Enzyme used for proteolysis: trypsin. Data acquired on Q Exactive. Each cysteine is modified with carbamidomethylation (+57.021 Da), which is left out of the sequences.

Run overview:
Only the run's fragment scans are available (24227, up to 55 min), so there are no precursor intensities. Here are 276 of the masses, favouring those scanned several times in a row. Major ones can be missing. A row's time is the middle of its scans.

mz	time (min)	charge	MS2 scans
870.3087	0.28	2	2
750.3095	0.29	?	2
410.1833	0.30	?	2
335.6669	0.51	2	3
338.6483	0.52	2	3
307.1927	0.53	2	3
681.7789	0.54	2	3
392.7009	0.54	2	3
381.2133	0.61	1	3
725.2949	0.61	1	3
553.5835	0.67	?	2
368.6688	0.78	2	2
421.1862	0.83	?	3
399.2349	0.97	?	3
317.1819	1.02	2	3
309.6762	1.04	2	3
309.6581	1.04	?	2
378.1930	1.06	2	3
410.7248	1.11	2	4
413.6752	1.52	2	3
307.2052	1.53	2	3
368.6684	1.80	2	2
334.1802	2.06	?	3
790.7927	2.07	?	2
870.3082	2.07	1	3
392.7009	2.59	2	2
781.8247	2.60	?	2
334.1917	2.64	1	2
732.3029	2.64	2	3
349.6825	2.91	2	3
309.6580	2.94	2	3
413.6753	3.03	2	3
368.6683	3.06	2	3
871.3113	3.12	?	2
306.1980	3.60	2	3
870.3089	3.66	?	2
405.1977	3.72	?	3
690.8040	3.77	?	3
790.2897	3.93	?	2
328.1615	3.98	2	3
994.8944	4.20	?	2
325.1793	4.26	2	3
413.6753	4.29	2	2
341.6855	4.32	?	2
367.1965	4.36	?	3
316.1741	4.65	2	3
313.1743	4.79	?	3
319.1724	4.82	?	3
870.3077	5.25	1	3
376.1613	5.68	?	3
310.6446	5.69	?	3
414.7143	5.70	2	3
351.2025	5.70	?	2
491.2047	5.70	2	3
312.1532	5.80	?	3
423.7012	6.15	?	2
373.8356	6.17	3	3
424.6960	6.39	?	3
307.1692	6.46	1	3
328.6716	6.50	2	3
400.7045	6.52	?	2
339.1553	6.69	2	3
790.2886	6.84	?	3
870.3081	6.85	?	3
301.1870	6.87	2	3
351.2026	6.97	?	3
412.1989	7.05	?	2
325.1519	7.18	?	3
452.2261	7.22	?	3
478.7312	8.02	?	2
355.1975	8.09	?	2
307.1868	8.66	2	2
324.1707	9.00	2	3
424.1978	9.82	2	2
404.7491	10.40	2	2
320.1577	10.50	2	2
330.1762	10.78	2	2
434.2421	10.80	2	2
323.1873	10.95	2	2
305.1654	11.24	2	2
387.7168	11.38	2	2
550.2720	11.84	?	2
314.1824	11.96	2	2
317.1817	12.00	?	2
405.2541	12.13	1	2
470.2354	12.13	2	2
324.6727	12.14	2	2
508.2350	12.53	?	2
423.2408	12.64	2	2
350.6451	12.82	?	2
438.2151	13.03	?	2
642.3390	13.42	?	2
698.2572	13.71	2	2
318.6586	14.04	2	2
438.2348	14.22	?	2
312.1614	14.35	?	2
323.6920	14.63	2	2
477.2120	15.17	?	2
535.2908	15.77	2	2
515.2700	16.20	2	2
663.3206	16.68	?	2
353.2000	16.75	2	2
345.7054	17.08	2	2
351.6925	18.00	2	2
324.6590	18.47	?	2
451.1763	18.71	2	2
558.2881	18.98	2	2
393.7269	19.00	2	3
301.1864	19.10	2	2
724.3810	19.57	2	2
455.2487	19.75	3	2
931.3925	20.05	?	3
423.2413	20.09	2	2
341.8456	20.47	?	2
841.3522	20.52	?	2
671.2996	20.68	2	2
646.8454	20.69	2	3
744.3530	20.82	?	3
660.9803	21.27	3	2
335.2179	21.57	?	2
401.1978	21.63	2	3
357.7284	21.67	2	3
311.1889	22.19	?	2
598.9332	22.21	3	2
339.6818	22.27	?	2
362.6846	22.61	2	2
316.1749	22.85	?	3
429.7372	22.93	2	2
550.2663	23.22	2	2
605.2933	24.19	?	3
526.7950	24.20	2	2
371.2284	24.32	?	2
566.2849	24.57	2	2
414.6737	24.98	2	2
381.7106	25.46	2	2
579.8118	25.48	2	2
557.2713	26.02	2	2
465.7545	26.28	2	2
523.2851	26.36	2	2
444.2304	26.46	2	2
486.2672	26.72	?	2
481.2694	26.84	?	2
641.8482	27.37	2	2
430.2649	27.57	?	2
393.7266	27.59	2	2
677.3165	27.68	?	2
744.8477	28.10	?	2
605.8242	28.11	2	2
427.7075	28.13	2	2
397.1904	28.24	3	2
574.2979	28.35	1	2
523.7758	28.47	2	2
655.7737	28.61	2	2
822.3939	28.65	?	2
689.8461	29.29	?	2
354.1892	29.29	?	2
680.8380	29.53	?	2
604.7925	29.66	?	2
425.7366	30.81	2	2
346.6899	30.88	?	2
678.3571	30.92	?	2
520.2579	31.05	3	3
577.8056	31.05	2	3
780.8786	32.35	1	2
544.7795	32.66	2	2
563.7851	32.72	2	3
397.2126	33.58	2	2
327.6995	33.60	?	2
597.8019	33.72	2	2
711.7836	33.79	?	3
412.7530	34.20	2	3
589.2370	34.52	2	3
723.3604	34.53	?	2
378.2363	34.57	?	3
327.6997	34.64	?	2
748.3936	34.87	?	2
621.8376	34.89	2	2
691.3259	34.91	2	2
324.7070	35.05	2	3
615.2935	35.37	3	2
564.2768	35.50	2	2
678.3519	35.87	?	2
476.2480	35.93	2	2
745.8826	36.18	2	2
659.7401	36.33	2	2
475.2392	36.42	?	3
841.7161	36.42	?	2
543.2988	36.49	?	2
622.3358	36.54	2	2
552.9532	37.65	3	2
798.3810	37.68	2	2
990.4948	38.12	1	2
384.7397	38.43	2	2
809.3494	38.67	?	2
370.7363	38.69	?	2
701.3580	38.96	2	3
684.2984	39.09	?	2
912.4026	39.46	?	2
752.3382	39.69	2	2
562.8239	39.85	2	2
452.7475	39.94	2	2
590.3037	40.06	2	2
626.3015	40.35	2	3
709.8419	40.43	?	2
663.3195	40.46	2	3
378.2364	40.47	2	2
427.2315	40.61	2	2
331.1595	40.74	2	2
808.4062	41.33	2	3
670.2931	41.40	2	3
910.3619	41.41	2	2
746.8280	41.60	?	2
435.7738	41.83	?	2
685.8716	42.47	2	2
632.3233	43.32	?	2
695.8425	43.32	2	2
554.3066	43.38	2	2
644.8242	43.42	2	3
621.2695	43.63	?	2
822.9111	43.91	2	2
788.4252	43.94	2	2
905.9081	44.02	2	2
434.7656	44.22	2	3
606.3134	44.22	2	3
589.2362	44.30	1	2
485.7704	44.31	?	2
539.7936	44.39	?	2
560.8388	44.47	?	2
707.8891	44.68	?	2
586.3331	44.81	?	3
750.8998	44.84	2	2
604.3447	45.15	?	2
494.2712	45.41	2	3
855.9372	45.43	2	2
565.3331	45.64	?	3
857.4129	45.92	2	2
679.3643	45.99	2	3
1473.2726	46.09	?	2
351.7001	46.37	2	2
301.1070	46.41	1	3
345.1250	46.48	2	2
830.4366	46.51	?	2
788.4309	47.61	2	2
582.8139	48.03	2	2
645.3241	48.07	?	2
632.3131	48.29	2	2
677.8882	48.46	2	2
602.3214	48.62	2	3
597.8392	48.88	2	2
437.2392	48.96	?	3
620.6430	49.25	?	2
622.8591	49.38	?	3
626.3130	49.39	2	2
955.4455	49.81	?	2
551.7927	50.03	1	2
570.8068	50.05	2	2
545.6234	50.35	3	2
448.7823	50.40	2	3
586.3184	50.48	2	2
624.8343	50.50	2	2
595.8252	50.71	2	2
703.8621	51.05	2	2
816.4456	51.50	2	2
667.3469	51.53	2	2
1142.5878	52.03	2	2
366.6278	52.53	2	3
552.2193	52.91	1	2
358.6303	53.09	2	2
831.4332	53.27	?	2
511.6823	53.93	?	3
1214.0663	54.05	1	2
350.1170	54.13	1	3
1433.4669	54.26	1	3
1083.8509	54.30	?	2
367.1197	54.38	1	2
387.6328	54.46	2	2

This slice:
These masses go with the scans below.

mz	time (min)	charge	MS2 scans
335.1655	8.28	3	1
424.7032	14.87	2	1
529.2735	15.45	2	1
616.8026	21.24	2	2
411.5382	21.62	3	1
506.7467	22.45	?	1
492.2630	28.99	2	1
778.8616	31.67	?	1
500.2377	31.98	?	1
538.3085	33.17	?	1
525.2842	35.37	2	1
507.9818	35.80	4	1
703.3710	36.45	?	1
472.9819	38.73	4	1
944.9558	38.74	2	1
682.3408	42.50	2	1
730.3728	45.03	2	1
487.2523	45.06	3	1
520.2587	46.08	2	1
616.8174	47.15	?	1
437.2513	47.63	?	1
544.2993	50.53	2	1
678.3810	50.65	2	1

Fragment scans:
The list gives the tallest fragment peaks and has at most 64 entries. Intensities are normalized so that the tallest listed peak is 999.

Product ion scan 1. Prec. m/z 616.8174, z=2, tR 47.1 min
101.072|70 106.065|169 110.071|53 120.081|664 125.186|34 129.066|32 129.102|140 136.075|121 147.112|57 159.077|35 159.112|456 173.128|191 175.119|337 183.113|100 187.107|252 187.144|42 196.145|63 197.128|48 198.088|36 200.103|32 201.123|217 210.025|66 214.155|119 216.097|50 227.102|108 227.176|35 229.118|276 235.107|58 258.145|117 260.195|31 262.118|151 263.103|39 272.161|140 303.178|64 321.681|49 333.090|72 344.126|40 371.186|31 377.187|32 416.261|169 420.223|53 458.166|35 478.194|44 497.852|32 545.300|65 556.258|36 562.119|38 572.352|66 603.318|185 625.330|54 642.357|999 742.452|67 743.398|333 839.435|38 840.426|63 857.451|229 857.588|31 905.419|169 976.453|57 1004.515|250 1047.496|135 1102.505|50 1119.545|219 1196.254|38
Proposed peptides: {"IDFNTPELQR": 0.99}
Fragment ions: {"175.119": "y1", "303.178": "y2", "416.261": "y3", "545.300": "y4", "642.357": "y5", "321.681": "y5^2", "743.398": "y6", "857.451": "y7", "1004.515": "y8", "1119.545": "y9", "229.118": "b2", "625.330": "y5-NH3", "839.435": "y7-H2O", "840.426": "y7-NH3", "420.223": "y7-H2O^2", "1102.505": "y9-NH3", "201.123": "a2", "198.088": "int NT-H2O", "216.097": "int NT", "227.102": "int PE", "235.107": "int DF-CO", "262.118": "int FN", "263.103": "int DF", "478.194": "int DFNT", "101.072": "immonium Q", "120.081": "immonium F"}

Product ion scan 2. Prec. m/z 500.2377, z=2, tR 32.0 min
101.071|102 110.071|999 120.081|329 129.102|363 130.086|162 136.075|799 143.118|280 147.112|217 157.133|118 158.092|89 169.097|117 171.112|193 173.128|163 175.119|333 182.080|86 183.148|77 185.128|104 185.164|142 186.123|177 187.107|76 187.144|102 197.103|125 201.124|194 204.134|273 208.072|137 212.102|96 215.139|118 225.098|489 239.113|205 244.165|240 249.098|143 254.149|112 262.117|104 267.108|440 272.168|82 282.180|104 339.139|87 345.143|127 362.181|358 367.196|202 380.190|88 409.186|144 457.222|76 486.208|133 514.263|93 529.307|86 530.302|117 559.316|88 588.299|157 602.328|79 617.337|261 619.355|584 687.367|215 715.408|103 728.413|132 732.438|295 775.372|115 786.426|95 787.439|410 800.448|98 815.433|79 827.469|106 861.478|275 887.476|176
Proposed peptides: {"SHNFFYGK": 0.99}
Fragment ions: {"147.112": "y1", "204.134": "y2", "367.196": "y3", "514.263": "y4", "775.372": "y6", "225.098": "b2", "339.139": "b3", "486.208": "b4", "129.102": "y1-H2O", "130.086": "y1-NH3", "186.123": "y2-H2O", "187.107": "y2-NH3", "197.103": "a2", "409.186": "int NFF", "110.071": "immonium H", "120.081": "immonium F", "136.075": "immonium Y"}

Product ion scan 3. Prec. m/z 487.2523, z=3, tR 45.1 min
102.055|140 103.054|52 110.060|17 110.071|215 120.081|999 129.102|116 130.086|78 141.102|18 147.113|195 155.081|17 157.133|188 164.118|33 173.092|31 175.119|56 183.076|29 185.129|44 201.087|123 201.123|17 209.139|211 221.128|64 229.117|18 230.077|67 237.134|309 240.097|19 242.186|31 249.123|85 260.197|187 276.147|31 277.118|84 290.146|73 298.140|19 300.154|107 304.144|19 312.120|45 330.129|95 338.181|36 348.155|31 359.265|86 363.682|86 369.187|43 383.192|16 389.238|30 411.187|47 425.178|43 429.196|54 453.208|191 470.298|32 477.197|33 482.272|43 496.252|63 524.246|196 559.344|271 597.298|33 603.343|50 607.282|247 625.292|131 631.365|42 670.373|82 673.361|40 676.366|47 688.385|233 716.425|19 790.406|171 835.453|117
Proposed peptides: {"HVTDATFEAEVLK": 0.99}
Fragment ions: {"147.113": "y1", "260.197": "y2", "359.265": "y3", "559.344": "y5", "688.385": "y6", "835.453": "y7", "237.134": "b2", "338.181": "b3", "453.208": "b4", "524.246": "b5", "625.292": "b6", "129.102": "y1-H2O", "130.086": "y1-NH3", "242.186": "y2-H2O", "470.298": "y4-H2O", "670.373": "y6-H2O", "607.282": "b6-H2O", "304.144": "b6-H2O^2", "209.139": "a2", "496.252": "a5", "597.298": "a6", "155.081": "int AT-H2O", "173.092": "int AT", "183.076": "int EA-H2O", "201.087": "int EA", "201.123": "int VT", "221.128": "int TF-CO", "229.117": "int EV", "249.123": "int TF", "277.118": "int FE", "300.154": "int AEV", "312.120": "int EAE-H2O", "330.129": "int EAE", "348.155": "int FEA", "429.196": "int EAEV", "477.197": "int FEAE", "102.055": "immonium E", "110.071": "immonium H", "120.081": "immonium F"}

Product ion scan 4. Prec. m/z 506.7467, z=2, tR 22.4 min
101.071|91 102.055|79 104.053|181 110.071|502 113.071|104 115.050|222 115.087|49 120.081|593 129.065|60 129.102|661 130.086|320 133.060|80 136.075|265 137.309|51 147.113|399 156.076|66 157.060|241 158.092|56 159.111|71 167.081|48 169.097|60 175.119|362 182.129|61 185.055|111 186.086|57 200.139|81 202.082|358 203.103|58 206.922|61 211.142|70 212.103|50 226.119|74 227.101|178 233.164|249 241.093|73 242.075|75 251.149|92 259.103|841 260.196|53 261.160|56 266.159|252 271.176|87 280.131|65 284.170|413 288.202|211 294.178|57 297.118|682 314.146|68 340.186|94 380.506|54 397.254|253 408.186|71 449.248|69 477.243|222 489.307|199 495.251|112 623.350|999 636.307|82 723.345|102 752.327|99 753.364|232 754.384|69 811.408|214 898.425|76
Proposed peptides: {"SNGMPELHK": 0.99}
Fragment ions: {"147.113": "y1", "284.170": "y2", "397.254": "y3", "623.350": "y5", "754.384": "y6", "811.408": "y7", "202.082": "b2", "259.103": "b3", "129.102": "y1-H2O", "130.086": "y1-NH3", "266.159": "y2-H2O", "185.055": "b2-NH3", "241.093": "b3-H2O", "242.075": "b3-NH3", "227.101": "int PE", "251.149": "int LH", "340.186": "int PEL", "477.243": "int PELH", "102.055": "immonium E", "104.053": "immonium M", "110.071": "immonium H"}

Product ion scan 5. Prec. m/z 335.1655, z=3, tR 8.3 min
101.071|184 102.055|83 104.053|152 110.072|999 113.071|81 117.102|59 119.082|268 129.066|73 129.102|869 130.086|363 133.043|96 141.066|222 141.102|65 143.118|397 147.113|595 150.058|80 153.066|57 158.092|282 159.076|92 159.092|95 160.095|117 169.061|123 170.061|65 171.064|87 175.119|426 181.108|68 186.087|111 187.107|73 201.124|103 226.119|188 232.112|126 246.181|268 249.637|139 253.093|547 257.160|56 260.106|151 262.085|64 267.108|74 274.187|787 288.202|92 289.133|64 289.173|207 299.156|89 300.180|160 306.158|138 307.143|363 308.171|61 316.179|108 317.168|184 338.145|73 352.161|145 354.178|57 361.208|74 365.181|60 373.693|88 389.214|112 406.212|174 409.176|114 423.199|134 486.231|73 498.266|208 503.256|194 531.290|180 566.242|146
Proposed peptides: {"EGADKNDVR": 0.95}
Fragment ions: {"175.119": "y1", "274.187": "y2", "389.214": "y3", "503.256": "y4", "316.179": "y5^2", "373.693": "y6^2", "158.092": "y1-NH3", "257.160": "y2-NH3", "486.231": "y4-NH3", "365.181": "y6-NH3^2", "169.061": "b2-H2O", "102.055": "a1", "159.076": "a2"}

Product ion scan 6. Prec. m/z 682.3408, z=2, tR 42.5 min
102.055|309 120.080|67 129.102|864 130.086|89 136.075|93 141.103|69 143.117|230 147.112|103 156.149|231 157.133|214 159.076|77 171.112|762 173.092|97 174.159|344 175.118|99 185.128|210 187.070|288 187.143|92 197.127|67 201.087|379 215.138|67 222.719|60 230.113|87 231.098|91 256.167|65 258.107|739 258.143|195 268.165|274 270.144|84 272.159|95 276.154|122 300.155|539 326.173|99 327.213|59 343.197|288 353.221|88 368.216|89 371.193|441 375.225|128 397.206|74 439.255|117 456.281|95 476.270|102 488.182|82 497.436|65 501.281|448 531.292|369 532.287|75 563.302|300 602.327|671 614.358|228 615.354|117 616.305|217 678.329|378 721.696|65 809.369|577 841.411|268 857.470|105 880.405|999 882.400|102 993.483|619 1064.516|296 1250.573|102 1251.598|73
Proposed peptides: {"LGEALAMDSTVEK": 0.99}
Fragment ions: {"147.112": "y1", "276.154": "y2", "375.225": "y3", "476.270": "y4", "563.302": "y5", "678.329": "y6", "809.369": "y7", "880.405": "y8", "993.483": "y9", "1064.516": "y10", "171.112": "b2", "300.155": "b3", "371.193": "b4", "129.102": "y1-H2O", "130.086": "y1-NH3", "258.143": "y2-H2O", "143.117": "a2", "272.159": "a3", "343.197": "a4", "157.133": "int AL-CO", "159.076": "int GE-CO", "173.092": "int EA-CO", "185.128": "int AL", "187.070": "int GE", "201.087": "int EA", "256.167": "int ALA", "258.107": "int GEA", "102.055": "immonium E"}

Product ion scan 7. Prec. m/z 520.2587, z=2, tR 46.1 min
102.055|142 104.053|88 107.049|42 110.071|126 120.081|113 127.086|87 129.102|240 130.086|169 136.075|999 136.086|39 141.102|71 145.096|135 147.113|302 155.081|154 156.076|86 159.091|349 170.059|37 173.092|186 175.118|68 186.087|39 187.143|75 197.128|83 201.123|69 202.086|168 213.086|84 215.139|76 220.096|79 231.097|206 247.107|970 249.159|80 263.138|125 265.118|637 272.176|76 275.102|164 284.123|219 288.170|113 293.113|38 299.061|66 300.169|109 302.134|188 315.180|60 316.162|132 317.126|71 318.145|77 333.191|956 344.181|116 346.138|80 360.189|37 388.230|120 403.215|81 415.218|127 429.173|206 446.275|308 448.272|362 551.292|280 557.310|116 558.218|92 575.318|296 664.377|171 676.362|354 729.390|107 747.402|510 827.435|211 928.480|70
Proposed peptides: {"EYATEIWK": 0.99}
Fragment ions: {"147.113": "y1", "333.191": "y2", "446.275": "y3", "575.318": "y4", "676.362": "y5", "747.402": "y6", "293.113": "b2", "129.102": "y1-H2O", "130.086": "y1-NH3", "315.180": "y2-H2O", "316.162": "y2-NH3", "557.310": "y4-H2O", "729.390": "y6-H2O", "275.102": "b2-H2O", "346.138": "b3-H2O", "102.055": "a1", "265.118": "a2", "145.096": "int AT-CO", "155.081": "int AT-H2O", "173.092": "int AT", "213.086": "int TE-H2O", "231.097": "int TE", "272.176": "int IW-CO", "284.123": "int ATE-H2O", "300.169": "int IW", "302.134": "int ATE", "344.181": "int TEI", "415.218": "int ATEI", "136.075": "immonium Y", "159.091": "immonium W"}

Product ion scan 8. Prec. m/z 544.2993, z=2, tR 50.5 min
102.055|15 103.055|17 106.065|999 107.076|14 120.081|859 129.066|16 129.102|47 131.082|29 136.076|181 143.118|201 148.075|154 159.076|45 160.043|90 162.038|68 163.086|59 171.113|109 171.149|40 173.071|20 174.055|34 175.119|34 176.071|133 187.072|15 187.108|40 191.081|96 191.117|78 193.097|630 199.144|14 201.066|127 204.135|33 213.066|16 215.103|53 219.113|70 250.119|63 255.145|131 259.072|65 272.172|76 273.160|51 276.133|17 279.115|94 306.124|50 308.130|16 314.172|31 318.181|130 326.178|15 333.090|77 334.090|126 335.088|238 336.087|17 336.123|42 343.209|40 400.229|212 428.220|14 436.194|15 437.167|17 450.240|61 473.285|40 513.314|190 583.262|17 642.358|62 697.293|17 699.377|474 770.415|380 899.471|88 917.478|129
Proposed peptides: {"GLFAGEIGAPR": 0.99}
Fragment ions: {"175.119": "y1", "272.172": "y2", "343.209": "y3", "400.229": "y4", "513.314": "y5", "642.358": "y6", "699.377": "y7", "770.415": "y8", "917.478": "y9", "171.113": "b2", "318.181": "b3", "255.145": "y2-NH3", "326.178": "y3-NH3", "899.471": "y9-H2O", "450.240": "y9-H2O^2", "143.118": "a2", "129.066": "int AG", "159.076": "int GE-CO", "187.072": "int GE", "191.117": "int FA-CO", "219.113": "int FA", "276.133": "int FAG", "102.055": "immonium E", "120.081": "immonium F"}

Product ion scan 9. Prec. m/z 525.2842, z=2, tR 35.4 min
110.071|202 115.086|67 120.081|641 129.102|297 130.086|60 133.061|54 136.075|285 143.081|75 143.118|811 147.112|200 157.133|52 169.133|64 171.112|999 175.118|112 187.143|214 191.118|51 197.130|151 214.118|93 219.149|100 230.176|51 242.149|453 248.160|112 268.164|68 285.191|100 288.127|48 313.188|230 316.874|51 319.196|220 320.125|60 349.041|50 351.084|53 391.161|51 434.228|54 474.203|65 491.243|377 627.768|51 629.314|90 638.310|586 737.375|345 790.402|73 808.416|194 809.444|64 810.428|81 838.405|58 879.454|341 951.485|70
Proposed peptides: {"VAAAVFGDATK": 0.99}
Fragment ions: {"147.112": "y1", "248.160": "y2", "319.196": "y3", "434.228": "y4", "491.243": "y5", "638.310": "y6", "737.375": "y7", "808.416": "y8", "879.454": "y9", "171.112": "b2", "242.149": "b3", "313.188": "b4", "129.102": "y1-H2O", "130.086": "y1-NH3", "790.402": "y8-H2O", "143.118": "a2", "285.191": "a4", "115.086": "int AA-CO", "143.081": "int AA", "214.118": "int AAA", "320.125": "int FGD", "391.161": "int FGDA", "120.081": "immonium F"}

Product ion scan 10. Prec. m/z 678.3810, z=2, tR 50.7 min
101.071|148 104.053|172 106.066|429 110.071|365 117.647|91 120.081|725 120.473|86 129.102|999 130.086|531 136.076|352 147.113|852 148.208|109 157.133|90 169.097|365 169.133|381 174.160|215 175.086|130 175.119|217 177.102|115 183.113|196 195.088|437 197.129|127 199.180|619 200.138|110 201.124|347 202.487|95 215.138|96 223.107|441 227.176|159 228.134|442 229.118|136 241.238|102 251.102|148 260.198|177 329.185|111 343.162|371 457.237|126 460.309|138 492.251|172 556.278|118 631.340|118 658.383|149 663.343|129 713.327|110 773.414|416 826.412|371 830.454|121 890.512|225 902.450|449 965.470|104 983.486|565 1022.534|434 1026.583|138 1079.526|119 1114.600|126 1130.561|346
Proposed peptides: unidentified

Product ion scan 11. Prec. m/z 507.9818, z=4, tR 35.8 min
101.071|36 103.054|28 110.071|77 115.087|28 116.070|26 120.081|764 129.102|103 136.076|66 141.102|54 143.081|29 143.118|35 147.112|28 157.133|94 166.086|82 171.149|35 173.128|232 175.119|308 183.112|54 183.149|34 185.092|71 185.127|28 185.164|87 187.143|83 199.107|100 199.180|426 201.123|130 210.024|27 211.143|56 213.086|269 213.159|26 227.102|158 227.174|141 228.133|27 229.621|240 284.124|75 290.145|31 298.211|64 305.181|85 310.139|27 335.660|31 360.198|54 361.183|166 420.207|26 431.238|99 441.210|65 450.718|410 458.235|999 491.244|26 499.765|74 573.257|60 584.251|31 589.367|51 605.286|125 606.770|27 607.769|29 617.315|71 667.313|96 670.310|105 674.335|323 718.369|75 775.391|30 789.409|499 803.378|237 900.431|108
Proposed peptides: {"TVDHMKDEAANFPDPADR": 0.99}
Fragment ions: {"175.119": "y1", "290.145": "y2", "361.183": "y3", "458.235": "y4", "229.621": "y4^2", "573.257": "y5", "670.310": "y6", "335.660": "y6^2", "201.123": "b2", "584.251": "b5", "606.770": "b11^2", "441.210": "y4-NH3", "183.112": "b2-H2O", "173.128": "a2", "115.087": "int AA-CO", "143.081": "int AA", "185.092": "int PD-CO", "213.086": "int PD", "284.124": "int DPA", "310.139": "int PDP", "110.071": "immonium H", "120.081": "immonium F"}
Looks chimeric with: LIALNADTGK (2+), giving y1 147.112, b2 227.174, b3 298.211, y3 305.181, y4 420.207, y5 491.244, y6 605.286, y7 718.369, y8 789.409

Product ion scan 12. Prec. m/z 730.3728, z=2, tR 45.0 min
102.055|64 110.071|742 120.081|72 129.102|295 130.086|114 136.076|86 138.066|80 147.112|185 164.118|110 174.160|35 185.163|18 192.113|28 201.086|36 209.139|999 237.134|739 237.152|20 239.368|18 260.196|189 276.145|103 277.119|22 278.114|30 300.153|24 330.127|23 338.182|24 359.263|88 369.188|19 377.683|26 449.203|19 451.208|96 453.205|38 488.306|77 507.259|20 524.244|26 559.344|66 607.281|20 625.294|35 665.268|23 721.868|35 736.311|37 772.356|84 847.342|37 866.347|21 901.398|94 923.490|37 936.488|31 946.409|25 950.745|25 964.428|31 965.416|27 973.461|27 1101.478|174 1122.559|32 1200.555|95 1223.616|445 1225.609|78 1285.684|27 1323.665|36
The same neutral mass as scan 3, in a different charge state and at about the same time. Shared peaks include scan 3's b3, b4, b5, b6, y1, y2, y3 and y5.
Proposed peptides: {"HVTDATFEAEVLK": 0.99}
Fragment ions: {"147.112": "y1", "260.196": "y2", "359.263": "y3", "488.306": "y4", "559.344": "y5", "936.488": "y8", "1122.559": "y10", "1223.616": "y11", "237.134": "b2", "338.182": "b3", "453.205": "b4", "524.244": "b5", "625.294": "b6", "772.356": "b7", "901.398": "b8", "451.208": "b8^2", "1101.478": "b10", "1200.555": "b11", "129.102": "y1-H2O", "130.086": "y1-NH3", "607.281": "b6-H2O", "377.683": "b7-H2O^2", "209.139": "a2", "721.868": "precursor-NH3^2", "201.086": "int EA", "277.119": "int FE", "300.153": "int AEV", "330.127": "int EAE", "449.203": "int ATFE", "102.055": "immonium E", "110.071": "immonium H", "120.081": "immonium F"}

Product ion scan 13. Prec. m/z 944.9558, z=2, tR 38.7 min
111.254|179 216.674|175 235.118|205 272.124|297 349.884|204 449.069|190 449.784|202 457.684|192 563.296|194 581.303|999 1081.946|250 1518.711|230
Proposed peptides: {"VDGVYTADPFKDPHAEK": 0.60, "another sequence or form": 0.40}
Fragment ions: {"581.303": "y5", "1518.711": "y13", "272.124": "b3", "563.296": "y5-H2O", "235.118": "int PH"}

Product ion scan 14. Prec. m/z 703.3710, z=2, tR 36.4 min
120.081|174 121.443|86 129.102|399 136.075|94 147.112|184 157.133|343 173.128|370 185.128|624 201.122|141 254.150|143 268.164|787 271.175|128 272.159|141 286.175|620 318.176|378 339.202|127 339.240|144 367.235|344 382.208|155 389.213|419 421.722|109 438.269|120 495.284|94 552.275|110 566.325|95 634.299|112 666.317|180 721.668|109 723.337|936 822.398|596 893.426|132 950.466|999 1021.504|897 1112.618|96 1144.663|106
Proposed peptides: {"LATVAGAVGGGYAGNK": 0.90}
Fragment ions: {"147.112": "y1", "318.176": "y3", "389.213": "y4", "552.275": "y5", "666.317": "y7", "723.337": "y8", "950.466": "y11", "1021.504": "y12", "185.128": "b2", "286.175": "b3", "129.102": "y1-H2O", "268.164": "b3-H2O", "367.235": "b4-H2O", "438.269": "b5-H2O", "566.325": "b7-H2O", "157.133": "a2", "173.128": "int TV-CO", "201.122": "int TV", "254.150": "int ATV-H2O", "272.159": "int ATV", "136.075": "immonium Y"}

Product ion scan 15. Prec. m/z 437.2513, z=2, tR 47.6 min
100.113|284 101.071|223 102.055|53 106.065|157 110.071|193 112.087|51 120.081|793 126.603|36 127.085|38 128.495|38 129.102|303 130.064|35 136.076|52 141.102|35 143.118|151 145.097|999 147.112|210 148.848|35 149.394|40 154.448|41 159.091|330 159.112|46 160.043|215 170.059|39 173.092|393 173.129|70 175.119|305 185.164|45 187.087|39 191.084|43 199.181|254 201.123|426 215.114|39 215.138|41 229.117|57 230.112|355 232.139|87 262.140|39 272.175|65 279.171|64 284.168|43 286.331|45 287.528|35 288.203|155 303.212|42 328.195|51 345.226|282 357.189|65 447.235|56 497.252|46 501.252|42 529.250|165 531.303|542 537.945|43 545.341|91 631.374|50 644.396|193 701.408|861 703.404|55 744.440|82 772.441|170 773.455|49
Proposed peptides: {"TAGLWIGR": 0.99}
Fragment ions: {"175.119": "y1", "232.139": "y2", "345.226": "y3", "531.303": "y4", "701.408": "y6", "772.441": "y7", "173.092": "b2", "230.112": "b3", "215.114": "y2-NH3", "328.195": "y3-NH3", "145.097": "a2", "357.189": "int GLW", "112.087": "immonium R-NH3", "159.091": "immonium W"}

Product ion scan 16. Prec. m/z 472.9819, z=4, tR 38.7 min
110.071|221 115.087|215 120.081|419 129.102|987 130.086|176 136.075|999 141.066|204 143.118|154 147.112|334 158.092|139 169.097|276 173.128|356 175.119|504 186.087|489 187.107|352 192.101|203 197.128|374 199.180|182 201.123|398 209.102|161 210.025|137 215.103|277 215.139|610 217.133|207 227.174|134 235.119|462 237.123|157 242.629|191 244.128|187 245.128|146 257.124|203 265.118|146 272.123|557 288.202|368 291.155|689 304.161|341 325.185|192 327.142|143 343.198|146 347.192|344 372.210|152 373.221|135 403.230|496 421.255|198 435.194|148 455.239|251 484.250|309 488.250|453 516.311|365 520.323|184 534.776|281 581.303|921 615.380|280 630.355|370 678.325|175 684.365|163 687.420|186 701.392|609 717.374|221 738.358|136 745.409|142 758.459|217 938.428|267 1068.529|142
Proposed peptides: {"VDGVYTADPFKDPHAEK": 0.99}
Fragment ions: {"147.112": "y1", "347.192": "y3", "484.250": "y4", "242.629": "y4^2", "581.303": "y5", "291.155": "y5^2", "534.776": "y9^2", "678.325": "y12^2", "215.103": "b2", "272.123": "b3", "129.102": "y1-H2O", "130.086": "y1-NH3", "187.107": "a2", "244.128": "a3", "373.221": "int PFK", "488.250": "int DPFK", "110.071": "immonium H", "120.081": "immonium F", "136.075": "immonium Y"}

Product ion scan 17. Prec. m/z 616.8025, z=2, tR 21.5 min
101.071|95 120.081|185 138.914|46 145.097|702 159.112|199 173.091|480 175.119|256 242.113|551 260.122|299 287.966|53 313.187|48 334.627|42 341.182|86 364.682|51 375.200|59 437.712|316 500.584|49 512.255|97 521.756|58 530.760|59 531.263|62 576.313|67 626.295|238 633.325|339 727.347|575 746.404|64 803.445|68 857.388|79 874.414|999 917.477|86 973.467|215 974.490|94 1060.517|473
Proposed peptides: {"TASVFTNHAER": 0.99}
Fragment ions: {"175.119": "y1", "375.200": "y3", "512.255": "y4", "626.295": "y5", "727.347": "y6", "874.414": "y7", "437.712": "y7^2", "973.467": "y8", "1060.517": "y9", "530.760": "y9^2", "173.091": "b2", "260.122": "b3", "857.388": "y7-NH3", "521.756": "y9-H2O^2", "242.113": "b3-H2O", "341.182": "b4-H2O", "145.097": "a2", "120.081": "immonium F", "531.263": "y9^2 iso1"}

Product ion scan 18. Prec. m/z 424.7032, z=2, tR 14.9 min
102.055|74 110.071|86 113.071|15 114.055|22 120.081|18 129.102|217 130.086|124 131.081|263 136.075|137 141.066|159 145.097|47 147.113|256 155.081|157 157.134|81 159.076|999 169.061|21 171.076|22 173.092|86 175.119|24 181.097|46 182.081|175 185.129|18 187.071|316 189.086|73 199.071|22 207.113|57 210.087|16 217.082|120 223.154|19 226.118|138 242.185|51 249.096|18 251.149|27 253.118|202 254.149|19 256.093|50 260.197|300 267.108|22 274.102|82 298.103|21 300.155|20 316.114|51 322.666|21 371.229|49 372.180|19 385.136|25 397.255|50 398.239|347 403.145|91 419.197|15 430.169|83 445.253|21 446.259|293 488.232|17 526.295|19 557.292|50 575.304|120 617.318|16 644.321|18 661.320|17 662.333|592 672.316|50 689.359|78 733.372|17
Proposed peptides: {"GESELDAK": 0.90}
Fragment ions: {"147.113": "y1", "446.259": "y4", "575.304": "y5", "662.333": "y6", "187.071": "b2", "274.102": "b3", "403.145": "b4", "129.102": "y1-H2O", "130.086": "y1-NH3", "557.292": "y5-H2O", "644.321": "y6-H2O", "322.666": "y6-H2O^2", "169.061": "b2-H2O", "256.093": "b3-H2O", "385.136": "b4-H2O", "159.076": "a2", "189.086": "int ES-CO", "199.071": "int ES-H2O", "217.082": "int ES", "300.155": "int LDA", "102.055": "immonium E"}

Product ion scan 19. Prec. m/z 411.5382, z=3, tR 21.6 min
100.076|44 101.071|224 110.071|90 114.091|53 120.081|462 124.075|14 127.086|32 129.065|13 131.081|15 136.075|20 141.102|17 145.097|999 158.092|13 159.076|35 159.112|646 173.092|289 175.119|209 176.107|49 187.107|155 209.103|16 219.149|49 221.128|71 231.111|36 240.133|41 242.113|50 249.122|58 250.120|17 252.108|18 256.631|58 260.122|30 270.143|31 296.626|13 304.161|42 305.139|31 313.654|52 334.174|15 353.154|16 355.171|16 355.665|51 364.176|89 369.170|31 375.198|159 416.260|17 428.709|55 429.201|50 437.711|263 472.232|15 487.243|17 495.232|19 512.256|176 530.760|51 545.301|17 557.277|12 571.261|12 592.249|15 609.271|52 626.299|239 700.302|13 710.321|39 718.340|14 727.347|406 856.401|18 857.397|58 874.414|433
Same neutral mass as scan 17, in a different charge state and at about the same time. The peaks in common include scan 17's y1, y3, y4, y5, y6, y7, y7^2 and y9^2.
Proposed peptides: {"TASVFTNHAER": 0.99}
Fragment ions: {"175.119": "y1", "304.161": "y2", "375.198": "y3", "512.256": "y4", "256.631": "y4^2", "626.299": "y5", "313.654": "y5^2", "727.347": "y6", "364.176": "y6^2", "874.414": "y7", "437.711": "y7^2", "487.243": "y8^2", "530.760": "y9^2", "173.092": "b2", "260.122": "b3", "158.092": "y1-NH3", "495.232": "y4-NH3", "609.271": "y5-NH3", "305.139": "y5-NH3^2", "710.321": "y6-NH3", "355.171": "y6-H2O^2", "355.665": "y6-NH3^2", "856.401": "y7-H2O", "428.709": "y7-H2O^2", "429.201": "y7-NH3^2", "557.277": "y10-H2O^2", "242.113": "b3-H2O", "145.097": "a2", "131.081": "int AS-CO", "159.076": "int AS", "159.112": "int SV-CO", "187.107": "int SV", "209.103": "int HA", "221.128": "int FT-CO", "231.111": "int FT-H2O", "249.122": "int FT", "252.108": "int NH", "334.174": "int SVF", "353.154": "int TNH", "110.071": "immonium H", "120.081": "immonium F"}

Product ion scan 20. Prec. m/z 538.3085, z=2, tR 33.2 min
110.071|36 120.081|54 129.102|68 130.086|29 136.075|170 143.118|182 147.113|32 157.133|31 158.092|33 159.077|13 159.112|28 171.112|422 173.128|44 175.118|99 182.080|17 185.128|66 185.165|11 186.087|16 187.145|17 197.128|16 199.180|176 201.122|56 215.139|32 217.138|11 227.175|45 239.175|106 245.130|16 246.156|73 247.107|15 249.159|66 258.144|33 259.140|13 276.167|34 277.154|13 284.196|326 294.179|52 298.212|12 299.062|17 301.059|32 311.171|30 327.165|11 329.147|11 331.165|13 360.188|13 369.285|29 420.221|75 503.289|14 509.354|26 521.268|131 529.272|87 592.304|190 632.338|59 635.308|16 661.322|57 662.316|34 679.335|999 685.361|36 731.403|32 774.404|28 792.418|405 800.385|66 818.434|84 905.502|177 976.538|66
Proposed peptides: {"VALISATGSTR": 0.99}
Fragment ions: {"175.118": "y1", "276.167": "y2", "420.221": "y4", "521.268": "y5", "592.304": "y6", "679.335": "y7", "792.418": "y8", "905.502": "y9", "976.538": "y10", "171.112": "b2", "284.196": "b3", "158.092": "y1-NH3", "259.140": "y2-NH3", "661.322": "y7-H2O", "331.165": "y7-H2O^2", "774.404": "y8-H2O", "143.118": "a2", "157.133": "int AL-CO", "159.077": "int SA", "173.128": "int IS-CO", "185.128": "int AL", "199.180": "int LI-CO", "201.122": "int IS", "227.175": "int LI", "298.212": "int ALI"}

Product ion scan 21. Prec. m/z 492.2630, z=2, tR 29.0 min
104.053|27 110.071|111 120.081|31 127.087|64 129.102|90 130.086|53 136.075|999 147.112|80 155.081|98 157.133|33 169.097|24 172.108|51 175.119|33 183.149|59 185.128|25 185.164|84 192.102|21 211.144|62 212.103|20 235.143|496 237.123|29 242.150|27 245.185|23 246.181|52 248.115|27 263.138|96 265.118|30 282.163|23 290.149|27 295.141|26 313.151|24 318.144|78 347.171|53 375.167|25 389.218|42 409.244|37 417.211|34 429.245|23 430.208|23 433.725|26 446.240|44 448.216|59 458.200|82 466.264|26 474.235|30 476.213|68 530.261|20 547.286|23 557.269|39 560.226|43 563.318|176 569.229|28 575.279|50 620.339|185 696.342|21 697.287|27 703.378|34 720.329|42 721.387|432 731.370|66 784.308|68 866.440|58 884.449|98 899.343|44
Proposed peptides: {"VYTGPGYVK": 0.99}
Fragment ions: {"147.112": "y1", "246.181": "y2", "409.244": "y3", "466.264": "y4", "563.318": "y5", "282.163": "y5^2", "620.339": "y6", "721.387": "y7", "884.449": "y8", "263.138": "b2", "575.279": "b6", "129.102": "y1-H2O", "130.086": "y1-NH3", "703.378": "y7-H2O", "866.440": "y8-H2O", "433.725": "y8-H2O^2", "557.269": "b6-H2O", "720.329": "b7-H2O", "235.143": "a2", "547.286": "a6", "127.087": "int GP-CO", "155.081": "int GP", "212.103": "int GPG", "237.123": "int YT-CO", "265.118": "int YT", "313.151": "int TGPG", "318.144": "int PGY", "375.167": "int GPGY", "417.211": "int PGYV", "136.075": "immonium Y"}

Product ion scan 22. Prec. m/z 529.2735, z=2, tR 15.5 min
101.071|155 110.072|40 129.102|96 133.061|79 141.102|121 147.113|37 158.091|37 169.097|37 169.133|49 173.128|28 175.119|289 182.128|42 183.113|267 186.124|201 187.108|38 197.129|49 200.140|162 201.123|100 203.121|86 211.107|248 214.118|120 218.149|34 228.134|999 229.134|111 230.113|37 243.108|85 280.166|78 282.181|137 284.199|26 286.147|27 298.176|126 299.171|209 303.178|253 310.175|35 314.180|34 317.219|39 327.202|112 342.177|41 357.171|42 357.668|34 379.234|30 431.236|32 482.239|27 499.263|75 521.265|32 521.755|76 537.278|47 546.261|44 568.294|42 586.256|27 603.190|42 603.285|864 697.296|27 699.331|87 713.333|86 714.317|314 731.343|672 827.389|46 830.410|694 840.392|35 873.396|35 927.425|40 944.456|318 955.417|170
Proposed peptides: {"INVQGNEQR": 0.99}
Fragment ions: {"175.119": "y1", "303.178": "y2", "546.261": "y4", "603.285": "y5", "731.343": "y6", "830.410": "y7", "944.456": "y8", "228.134": "b2", "327.202": "b3", "158.091": "y1-NH3", "586.256": "y5-NH3", "713.333": "y6-H2O", "714.317": "y6-NH3", "357.171": "y6-H2O^2", "927.425": "y8-NH3", "211.107": "b2-NH3", "310.175": "b3-NH3", "200.140": "a2", "186.124": "int NV-CO", "214.118": "int NV", "342.177": "int NVQ", "101.071": "immonium Q"}

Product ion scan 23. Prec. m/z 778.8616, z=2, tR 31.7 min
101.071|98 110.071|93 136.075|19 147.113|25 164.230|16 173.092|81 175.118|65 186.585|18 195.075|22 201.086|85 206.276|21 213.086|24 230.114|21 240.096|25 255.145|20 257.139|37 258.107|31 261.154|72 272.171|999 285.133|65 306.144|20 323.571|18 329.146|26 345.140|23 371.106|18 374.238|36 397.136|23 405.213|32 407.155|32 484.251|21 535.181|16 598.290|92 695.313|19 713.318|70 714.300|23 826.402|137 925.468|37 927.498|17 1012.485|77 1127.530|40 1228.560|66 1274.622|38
Proposed peptides: {"AEQTDSVLDNPDPR": 0.99}
Fragment ions: {"175.118": "y1", "272.171": "y2", "484.251": "y4", "598.290": "y5", "713.318": "y6", "826.402": "y7", "925.468": "y8", "1127.530": "y10", "201.086": "b2", "329.146": "b3", "255.145": "y2-NH3", "695.313": "y6-H2O", "173.092": "a2", "213.086": "int PD", "230.114": "int QT", "240.096": "int EQ-H2O", "258.107": "int EQ", "345.140": "int QTD", "101.071": "immonium Q"}

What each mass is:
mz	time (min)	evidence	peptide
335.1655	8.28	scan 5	EGADKNDVR
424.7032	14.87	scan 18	GESELDAK
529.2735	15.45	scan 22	INVQGNEQR
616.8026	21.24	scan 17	TASVFTNHAER
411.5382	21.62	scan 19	TASVFTNHAER
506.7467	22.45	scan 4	SNGMPELHK
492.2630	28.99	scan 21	VYTGPGYVK
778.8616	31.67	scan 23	AEQTDSVLDNPDPR
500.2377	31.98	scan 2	SHNFFYGK
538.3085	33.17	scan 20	VALISATGSTR
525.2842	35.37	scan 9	VAAAVFGDATK
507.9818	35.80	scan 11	TVDHMKDEAANFPDPADR
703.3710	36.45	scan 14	LATVAGAVGGGYAGNK
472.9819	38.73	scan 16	VDGVYTADPFKDPHAEK
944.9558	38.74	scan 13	VDGVYTADPFKDPHAEK (uncertain)
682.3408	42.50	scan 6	LGEALAMDSTVEK
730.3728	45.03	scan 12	HVTDATFEAEVLK
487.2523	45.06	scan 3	HVTDATFEAEVLK
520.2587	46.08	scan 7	EYATEIWK
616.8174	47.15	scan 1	IDFNTPELQR
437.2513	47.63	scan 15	TAGLWIGR
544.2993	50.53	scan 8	GLFAGEIGAPR
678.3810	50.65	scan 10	unassigned